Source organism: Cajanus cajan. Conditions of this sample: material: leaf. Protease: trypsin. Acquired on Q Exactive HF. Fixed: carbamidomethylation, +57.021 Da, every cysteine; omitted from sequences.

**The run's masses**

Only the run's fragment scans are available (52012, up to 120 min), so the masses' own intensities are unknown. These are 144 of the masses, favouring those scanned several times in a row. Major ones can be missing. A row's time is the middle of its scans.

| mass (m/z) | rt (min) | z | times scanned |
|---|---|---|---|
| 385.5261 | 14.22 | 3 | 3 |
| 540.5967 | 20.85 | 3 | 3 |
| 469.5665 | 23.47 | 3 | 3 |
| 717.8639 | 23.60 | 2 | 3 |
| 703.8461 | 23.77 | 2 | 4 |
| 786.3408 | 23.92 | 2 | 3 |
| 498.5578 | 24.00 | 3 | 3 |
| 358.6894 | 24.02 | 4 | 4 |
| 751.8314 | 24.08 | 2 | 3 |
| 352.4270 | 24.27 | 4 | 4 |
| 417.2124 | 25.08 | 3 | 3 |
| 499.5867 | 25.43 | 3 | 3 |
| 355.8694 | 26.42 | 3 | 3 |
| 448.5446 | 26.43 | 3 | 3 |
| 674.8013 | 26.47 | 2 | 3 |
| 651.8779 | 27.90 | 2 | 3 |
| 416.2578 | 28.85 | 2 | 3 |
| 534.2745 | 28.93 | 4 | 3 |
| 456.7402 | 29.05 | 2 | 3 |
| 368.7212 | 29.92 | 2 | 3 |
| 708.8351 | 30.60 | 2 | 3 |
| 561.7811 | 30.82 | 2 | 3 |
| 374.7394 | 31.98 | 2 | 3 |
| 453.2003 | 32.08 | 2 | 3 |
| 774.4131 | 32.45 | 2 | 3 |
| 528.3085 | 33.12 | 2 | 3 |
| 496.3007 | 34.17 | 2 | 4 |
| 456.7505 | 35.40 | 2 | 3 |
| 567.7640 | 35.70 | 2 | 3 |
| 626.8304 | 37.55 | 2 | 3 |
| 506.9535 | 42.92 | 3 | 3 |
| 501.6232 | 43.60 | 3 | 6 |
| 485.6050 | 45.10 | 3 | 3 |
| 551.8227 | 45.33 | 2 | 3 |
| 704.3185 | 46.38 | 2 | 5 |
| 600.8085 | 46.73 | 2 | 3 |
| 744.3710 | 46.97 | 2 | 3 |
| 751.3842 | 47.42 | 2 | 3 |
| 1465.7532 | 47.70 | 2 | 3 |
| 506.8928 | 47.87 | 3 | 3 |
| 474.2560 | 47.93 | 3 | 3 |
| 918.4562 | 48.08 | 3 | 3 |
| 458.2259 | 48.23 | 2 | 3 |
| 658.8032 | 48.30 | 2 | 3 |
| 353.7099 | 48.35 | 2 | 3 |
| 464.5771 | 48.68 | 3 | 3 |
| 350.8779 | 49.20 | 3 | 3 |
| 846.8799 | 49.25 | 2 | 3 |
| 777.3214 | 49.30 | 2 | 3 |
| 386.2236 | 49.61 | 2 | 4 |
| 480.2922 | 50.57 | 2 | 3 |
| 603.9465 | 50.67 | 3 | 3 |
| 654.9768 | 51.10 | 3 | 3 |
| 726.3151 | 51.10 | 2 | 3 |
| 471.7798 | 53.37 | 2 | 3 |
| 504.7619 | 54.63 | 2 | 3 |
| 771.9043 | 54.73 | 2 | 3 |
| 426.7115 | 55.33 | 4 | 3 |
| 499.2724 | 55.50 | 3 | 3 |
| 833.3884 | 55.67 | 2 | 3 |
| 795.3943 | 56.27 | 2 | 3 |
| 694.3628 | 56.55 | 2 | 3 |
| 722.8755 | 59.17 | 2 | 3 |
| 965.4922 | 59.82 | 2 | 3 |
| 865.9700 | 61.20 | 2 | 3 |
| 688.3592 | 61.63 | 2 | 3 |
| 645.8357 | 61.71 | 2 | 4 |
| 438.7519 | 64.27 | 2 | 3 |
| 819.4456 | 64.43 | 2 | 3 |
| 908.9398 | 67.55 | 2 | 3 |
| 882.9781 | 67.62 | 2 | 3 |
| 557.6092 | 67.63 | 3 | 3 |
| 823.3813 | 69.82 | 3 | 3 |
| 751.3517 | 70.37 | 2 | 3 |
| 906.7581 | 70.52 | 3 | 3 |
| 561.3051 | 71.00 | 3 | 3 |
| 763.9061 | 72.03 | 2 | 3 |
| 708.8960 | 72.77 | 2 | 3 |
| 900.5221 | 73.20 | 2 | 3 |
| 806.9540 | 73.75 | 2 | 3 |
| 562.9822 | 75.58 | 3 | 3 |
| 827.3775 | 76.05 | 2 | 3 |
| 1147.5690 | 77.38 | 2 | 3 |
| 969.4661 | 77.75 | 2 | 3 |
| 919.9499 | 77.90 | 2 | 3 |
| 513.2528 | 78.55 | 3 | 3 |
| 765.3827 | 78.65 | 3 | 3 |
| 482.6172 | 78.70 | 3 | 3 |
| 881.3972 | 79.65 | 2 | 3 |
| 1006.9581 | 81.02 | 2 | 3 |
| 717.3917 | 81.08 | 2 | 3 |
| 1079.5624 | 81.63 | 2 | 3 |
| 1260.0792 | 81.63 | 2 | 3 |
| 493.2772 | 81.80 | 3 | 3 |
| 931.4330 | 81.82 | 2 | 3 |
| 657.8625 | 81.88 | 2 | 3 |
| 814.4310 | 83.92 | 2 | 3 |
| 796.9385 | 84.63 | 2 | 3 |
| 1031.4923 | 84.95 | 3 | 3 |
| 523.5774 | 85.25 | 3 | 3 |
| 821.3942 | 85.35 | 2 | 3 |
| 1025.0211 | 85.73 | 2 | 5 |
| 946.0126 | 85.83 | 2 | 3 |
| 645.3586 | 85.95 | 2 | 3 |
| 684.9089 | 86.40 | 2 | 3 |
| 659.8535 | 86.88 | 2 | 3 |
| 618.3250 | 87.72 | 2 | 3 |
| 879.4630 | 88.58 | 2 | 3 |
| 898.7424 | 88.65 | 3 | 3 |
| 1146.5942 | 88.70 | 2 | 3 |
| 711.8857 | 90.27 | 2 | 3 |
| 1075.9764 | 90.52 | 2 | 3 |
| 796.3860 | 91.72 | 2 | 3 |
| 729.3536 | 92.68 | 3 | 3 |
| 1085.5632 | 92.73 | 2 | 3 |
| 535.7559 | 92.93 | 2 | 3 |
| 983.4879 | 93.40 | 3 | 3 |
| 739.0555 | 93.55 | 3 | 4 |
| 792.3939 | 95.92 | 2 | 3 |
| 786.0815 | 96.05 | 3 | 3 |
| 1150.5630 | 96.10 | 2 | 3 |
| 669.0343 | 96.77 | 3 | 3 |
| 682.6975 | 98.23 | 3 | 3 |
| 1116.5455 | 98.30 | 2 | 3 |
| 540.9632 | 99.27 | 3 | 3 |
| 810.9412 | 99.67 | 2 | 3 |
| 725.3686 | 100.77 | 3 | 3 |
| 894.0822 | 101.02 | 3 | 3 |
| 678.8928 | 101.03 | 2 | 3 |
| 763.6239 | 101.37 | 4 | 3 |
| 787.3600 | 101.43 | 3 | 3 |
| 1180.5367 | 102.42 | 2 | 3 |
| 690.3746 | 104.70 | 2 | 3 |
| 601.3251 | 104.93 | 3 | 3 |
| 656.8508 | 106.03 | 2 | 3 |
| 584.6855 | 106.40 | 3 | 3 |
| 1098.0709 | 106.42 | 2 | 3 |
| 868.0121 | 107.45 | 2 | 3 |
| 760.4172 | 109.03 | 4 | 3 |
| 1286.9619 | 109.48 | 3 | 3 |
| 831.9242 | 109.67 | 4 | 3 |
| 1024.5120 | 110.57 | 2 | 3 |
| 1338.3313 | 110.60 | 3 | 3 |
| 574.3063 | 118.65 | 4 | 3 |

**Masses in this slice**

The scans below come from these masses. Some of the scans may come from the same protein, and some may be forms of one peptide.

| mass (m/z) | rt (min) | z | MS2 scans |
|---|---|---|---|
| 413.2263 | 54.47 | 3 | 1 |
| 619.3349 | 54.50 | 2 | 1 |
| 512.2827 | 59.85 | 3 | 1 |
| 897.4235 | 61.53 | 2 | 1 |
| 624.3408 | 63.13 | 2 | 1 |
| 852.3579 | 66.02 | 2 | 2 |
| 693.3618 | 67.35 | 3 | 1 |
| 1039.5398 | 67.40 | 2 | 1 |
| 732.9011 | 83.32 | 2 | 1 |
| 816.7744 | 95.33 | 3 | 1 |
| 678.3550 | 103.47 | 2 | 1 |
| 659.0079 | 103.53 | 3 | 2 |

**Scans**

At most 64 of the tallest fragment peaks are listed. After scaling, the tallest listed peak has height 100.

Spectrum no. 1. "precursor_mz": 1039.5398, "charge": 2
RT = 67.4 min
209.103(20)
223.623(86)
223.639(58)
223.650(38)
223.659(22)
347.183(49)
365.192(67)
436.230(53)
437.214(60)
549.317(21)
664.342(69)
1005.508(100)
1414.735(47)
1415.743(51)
Rank 1: NIHALDPQAIPTTAAMQSAK (0.90)
Matched peaks: 209.103 -> internal HA; 347.183 -> b3-H2O; 365.192 -> b3; 436.230 -> b4; 437.214 -> internal HALD; 549.317 -> b5; 664.342 -> b6; 1005.508 -> y10; 1414.735 -> y14; 1415.743 -> y14 13C

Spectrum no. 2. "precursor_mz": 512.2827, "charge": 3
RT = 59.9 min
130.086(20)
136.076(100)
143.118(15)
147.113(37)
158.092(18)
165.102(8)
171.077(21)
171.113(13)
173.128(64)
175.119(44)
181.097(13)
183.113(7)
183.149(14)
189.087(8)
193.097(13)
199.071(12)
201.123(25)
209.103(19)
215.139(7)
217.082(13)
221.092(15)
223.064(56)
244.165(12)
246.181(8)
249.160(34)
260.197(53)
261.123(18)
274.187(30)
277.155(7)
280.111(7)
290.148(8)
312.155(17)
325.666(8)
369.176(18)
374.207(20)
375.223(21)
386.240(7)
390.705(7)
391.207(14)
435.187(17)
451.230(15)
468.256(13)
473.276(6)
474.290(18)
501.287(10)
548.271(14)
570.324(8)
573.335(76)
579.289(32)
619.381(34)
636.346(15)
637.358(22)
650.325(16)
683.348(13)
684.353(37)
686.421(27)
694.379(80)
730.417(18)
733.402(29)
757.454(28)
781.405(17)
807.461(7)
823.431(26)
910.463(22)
Rank 1: HALEQAQALGIEVR (0.99)
Matched peaks: 158.092 -> y1-NH3; 175.119 -> y1; 209.103 -> b2; 274.187 -> y2; 290.148 -> b5^2; 325.666 -> b6^2; 451.230 -> b4; 573.335 -> y5; 579.289 -> b5; 650.325 -> b6; 686.421 -> y6; 757.454 -> y7

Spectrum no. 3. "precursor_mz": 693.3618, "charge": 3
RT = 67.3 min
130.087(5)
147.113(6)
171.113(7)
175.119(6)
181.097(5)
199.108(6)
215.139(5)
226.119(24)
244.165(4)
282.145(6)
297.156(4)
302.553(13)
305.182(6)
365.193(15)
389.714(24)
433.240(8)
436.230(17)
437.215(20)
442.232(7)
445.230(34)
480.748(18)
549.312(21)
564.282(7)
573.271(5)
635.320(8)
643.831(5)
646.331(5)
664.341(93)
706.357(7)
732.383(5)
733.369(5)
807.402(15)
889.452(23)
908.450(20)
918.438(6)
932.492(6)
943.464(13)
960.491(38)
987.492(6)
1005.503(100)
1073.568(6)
Same neutral mass as scan 1, in a different charge state and at about the same time. The peaks in common include scan 1's b3, b4, b5, b6 and y10.
Rank 1: NIHALDPQAIPTTAAMQSAK (0.99)
Matched peaks: 130.087 -> y1-NH3; 147.113 -> y1; 171.113 -> internal PT-CO; 181.097 -> internal PT-H2O; 199.108 -> internal PT; 226.119 -> internal PQ; 297.156 -> internal PQA; 305.182 -> y3; 365.193 -> b3; 433.240 -> y4; 436.230 -> b4; 437.215 -> internal HALD; 442.232 -> internal PTTAA; 445.230 -> b8^2; 480.748 -> b9^2; 549.312 -> b5; 564.282 -> y5; 573.271 -> internal PTTAAM; 635.320 -> y6; 646.331 -> b6-H2O; 664.341 -> b6; 706.357 -> y7; 807.402 -> y8; 889.452 -> b8; 908.450 -> y9; 932.492 -> a9; 943.464 -> b9-NH3; 960.491 -> b9; 987.492 -> y10-H2O; 1005.503 -> y10; 1073.568 -> b10

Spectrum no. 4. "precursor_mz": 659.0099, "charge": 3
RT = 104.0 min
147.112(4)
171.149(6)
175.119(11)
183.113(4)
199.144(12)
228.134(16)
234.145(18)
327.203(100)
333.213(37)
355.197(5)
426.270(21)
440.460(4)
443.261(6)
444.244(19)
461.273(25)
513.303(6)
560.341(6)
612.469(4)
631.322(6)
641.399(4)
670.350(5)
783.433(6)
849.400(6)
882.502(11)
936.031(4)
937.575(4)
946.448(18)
Rank 1: DRLDAVLVFPSMPEVMR (0.90)
Matched peaks: 175.119 -> y1; 631.322 -> y5; 670.350 -> b6; 783.433 -> b7; 849.400 -> y7; 882.502 -> b8; 946.448 -> y8

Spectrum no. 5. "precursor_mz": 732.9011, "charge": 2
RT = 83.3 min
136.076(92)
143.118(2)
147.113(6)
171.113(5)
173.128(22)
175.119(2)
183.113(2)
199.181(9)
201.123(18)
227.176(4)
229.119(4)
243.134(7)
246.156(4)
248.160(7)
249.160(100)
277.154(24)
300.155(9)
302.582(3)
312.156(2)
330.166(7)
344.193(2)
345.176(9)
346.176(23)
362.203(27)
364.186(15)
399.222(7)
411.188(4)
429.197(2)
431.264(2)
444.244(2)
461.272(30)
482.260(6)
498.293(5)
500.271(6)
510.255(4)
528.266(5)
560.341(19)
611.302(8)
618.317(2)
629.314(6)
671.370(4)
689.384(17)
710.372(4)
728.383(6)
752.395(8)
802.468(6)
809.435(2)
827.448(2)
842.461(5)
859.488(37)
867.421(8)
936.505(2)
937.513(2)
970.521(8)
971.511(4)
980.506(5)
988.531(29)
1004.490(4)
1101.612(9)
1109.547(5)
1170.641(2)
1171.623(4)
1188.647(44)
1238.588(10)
Rank 1: no confident match
A peptide near this m/z would explain some peaks: LLEELDYTLEAR (2+, m/z 732.88): 175.119 -> y1; 227.176 -> b2; 246.156 -> y2; 752.395 -> y6; 867.421 -> y7; 980.506 -> y8; 1109.547 -> y9; 1238.588 -> y10

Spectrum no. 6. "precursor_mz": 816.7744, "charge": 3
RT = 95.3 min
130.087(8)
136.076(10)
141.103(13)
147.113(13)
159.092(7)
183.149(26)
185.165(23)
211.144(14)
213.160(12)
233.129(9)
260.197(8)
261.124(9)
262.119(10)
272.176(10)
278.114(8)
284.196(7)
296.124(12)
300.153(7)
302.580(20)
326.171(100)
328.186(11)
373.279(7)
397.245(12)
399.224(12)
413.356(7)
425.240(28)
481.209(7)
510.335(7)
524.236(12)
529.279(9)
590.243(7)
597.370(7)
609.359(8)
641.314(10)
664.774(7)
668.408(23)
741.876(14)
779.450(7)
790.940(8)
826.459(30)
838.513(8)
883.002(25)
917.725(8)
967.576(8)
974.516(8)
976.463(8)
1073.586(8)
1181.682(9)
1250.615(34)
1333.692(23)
Rank 1: unassigned

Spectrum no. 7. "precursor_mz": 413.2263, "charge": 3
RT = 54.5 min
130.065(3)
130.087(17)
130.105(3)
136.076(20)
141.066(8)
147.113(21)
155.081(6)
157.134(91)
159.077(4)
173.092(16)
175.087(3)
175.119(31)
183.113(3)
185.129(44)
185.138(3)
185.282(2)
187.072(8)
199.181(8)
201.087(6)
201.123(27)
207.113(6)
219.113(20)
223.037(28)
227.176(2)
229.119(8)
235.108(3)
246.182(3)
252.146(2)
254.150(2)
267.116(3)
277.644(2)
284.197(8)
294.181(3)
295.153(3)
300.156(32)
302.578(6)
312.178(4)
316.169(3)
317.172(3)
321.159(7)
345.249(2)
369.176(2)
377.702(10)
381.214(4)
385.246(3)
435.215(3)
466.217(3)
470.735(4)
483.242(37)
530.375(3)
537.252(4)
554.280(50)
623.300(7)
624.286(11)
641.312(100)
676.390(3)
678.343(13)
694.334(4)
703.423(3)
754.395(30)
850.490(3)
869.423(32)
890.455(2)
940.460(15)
Rank 1: ALLADLSAGNHR (0.99)
Matched peaks: 141.066 -> internal SA-H2O; 157.134 -> a2; 159.077 -> internal SA; 175.119 -> y1; 183.113 -> internal LS-H2O; 185.129 -> b2; 187.072 -> internal AD; 199.181 -> internal LL-CO; 201.123 -> internal LS; 227.176 -> internal LL; 229.119 -> internal DL; 277.644 -> y5^2; 295.153 -> y2-NH3; 300.156 -> internal LAD; 312.178 -> y2; 321.159 -> y6^2; 377.702 -> y7^2; 435.215 -> y8^2; 466.217 -> y4-NH3; 470.735 -> y9^2; 483.242 -> y4; 537.252 -> y5-NH3; 554.280 -> y5; 623.300 -> y6-H2O; 624.286 -> y6-NH3; 641.312 -> y6; 754.395 -> y7; 869.423 -> y8; 940.460 -> y9

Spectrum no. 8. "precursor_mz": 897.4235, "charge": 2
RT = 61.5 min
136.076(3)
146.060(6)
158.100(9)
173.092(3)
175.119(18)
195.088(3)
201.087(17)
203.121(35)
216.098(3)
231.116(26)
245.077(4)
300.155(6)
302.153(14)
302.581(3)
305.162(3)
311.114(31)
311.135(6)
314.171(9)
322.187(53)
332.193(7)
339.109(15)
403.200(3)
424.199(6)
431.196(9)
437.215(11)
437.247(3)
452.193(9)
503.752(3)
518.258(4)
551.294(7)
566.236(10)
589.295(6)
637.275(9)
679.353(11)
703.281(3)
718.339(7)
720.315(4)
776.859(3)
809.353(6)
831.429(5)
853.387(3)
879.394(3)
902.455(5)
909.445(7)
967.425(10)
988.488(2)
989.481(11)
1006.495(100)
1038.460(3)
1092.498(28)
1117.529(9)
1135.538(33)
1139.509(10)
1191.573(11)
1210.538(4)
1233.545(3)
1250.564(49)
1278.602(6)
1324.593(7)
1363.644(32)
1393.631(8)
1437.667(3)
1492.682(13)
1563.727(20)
Rank 1: MVAELDEPTEQNYVR (0.99)
Matched peaks: 136.076 -> imm Y; 173.092 -> internal AE-CO; 175.119 -> y1; 201.087 -> internal AE; 203.121 -> a2; 231.116 -> b2; 245.077 -> internal DE; 300.155 -> internal VAE; 302.153 -> b3; 314.171 -> internal AEL; 403.200 -> a4; 431.196 -> b4; 437.247 -> y3; 503.752 -> y8^2; 551.294 -> y4; 679.353 -> y5; 909.445 -> y7; 988.488 -> y8-H2O; 1006.495 -> y8; 1117.529 -> y9-H2O; 1135.538 -> y9; 1233.545 -> y10-NH3; 1250.564 -> y10; 1363.644 -> y11; 1492.682 -> y12; 1563.727 -> y13

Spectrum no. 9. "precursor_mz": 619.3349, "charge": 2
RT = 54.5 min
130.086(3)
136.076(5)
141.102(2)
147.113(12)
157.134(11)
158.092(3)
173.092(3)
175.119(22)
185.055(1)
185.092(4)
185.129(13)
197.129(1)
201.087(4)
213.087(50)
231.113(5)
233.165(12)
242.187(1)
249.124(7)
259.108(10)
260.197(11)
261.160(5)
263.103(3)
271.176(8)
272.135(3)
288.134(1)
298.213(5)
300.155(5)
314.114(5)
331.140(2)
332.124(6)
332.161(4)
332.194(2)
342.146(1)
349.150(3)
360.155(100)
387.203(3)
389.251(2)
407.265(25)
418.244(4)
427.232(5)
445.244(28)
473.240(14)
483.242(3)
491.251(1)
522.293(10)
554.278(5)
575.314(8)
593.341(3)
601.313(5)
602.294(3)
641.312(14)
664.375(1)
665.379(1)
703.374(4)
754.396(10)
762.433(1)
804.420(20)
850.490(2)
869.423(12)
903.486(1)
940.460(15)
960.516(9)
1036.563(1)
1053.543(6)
Same neutral mass as scan 7, at another charge and at about the same time. Recurring here: scan 7's b2, y1, y4, y5, y6, y7, y8 and y9.
Rank 1: ALLADLSAGNHR (0.99)
Matched peaks: 157.134 -> a2; 158.092 -> y1-NH3; 175.119 -> y1; 185.129 -> b2; 298.213 -> b3; 300.155 -> internal LAD; 483.242 -> y4; 554.278 -> y5; 641.312 -> y6; 754.396 -> y7; 869.423 -> y8; 940.460 -> y9; 1053.543 -> y10

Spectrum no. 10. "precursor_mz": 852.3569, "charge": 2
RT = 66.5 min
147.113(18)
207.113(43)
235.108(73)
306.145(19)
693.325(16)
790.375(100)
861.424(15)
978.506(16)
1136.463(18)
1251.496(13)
Rank 1: SFAFDCDAPGAGMTEK (0.99)
Matched peaks: 147.113 -> y1; 207.113 -> a2; 235.108 -> b2; 306.145 -> b3; 693.325 -> y7; 790.375 -> y8; 861.424 -> y9; 1136.463 -> y11; 1251.496 -> y12

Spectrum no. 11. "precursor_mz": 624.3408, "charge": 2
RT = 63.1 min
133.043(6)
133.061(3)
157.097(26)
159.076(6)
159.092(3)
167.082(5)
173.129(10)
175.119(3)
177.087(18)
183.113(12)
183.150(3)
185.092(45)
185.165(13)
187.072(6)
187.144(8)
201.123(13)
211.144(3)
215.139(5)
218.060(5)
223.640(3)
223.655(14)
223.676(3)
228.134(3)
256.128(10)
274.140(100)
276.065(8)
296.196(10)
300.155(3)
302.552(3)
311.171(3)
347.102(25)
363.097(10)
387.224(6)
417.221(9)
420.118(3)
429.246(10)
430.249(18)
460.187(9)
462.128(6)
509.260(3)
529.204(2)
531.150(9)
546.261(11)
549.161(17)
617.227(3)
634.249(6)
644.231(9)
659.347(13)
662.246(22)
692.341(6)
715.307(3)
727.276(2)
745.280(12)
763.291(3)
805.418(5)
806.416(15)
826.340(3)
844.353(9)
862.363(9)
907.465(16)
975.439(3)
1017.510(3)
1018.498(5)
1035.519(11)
Rank 1: LVQTFLEANGR (0.99)
Matched peaks: 175.119 -> y1; 185.165 -> a2; 417.221 -> y4; 509.260 -> y9-H2O^2; 546.261 -> y5; 659.347 -> y6; 806.416 -> y7; 907.465 -> y8; 1017.510 -> y9-H2O; 1018.498 -> y9-NH3; 1035.519 -> y9

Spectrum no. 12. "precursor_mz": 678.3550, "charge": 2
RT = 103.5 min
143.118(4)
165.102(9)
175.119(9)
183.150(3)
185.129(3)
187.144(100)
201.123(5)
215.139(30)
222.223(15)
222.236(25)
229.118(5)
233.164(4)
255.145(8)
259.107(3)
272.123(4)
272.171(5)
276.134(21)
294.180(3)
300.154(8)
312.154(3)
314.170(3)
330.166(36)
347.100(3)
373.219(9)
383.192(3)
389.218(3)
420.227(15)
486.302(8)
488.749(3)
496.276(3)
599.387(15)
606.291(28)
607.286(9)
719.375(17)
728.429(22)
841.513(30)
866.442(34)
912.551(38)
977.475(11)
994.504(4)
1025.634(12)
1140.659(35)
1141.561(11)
Rank 1: TLFQFLGECLK (0.99)
Matched peaks: 187.144 -> a2; 215.139 -> b2; 276.134 -> internal FQ; 300.154 -> internal LGE; 347.100 -> internal GEC; 389.218 -> internal LFQ; 420.227 -> y3; 488.749 -> y8-H2O^2; 606.291 -> y5; 719.375 -> y6; 866.442 -> y7; 977.475 -> y8-NH3; 994.504 -> y8; 1141.561 -> y9
Probably co-isolated: TLDIALELITPR (2+, m/z 677.90): 175.119 -> y1; 272.171 -> y2; 330.166 -> b3; 373.219 -> y3; 486.302 -> y4; 599.387 -> y5; 728.429 -> y6; 841.513 -> y7; 912.551 -> y8; 1025.634 -> y9; 1140.659 -> y10

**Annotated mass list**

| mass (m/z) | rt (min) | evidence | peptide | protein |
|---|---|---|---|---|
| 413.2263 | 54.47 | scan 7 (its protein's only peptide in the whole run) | ALLADLSAGNHR | Sucrose transport protein SUC2 (A0A151S895) (rests on one peptide) |
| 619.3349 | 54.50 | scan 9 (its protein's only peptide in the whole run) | ALLADLSAGNHR | Sucrose transport protein SUC2 (A0A151S895) (rests on one peptide) |
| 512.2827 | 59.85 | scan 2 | HALEQAQALGIEVR | a variant or close relative of magnesium chelatase (A0A151U2V5) |
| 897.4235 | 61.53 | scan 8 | MVAELDEPTEQNYVR | magnesium chelatase (A0A151U2V5) |
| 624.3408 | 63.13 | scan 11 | LVQTFLEANGR | magnesium chelatase (A0A151U2V5) |
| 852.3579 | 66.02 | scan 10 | SFAFDCDAPGAGMTEK | magnesium chelatase (A0A151U2V5) |
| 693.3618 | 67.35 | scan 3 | NIHALDPQAIPTTAAMQSAK | magnesium chelatase (A0A151U2V5) |
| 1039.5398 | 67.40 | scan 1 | NIHALDPQAIPTTAAMQSAK | magnesium chelatase (A0A151U2V5) |
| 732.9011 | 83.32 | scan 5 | unknown | - |
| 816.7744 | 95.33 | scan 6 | unknown | - |
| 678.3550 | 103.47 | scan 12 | TLFQFLGECLK | magnesium chelatase (A0A151U2V5) |
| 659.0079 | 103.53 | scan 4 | DRLDAVLVFPSMPEVMR | magnesium chelatase (A0A151U2V5) |

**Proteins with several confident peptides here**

- Scans 1, 2, 3, 4, 8, 10, 11 and 12: 7 peptides of magnesium chelatase (KK1_006284, A0A151U2V5) or of its close relatives.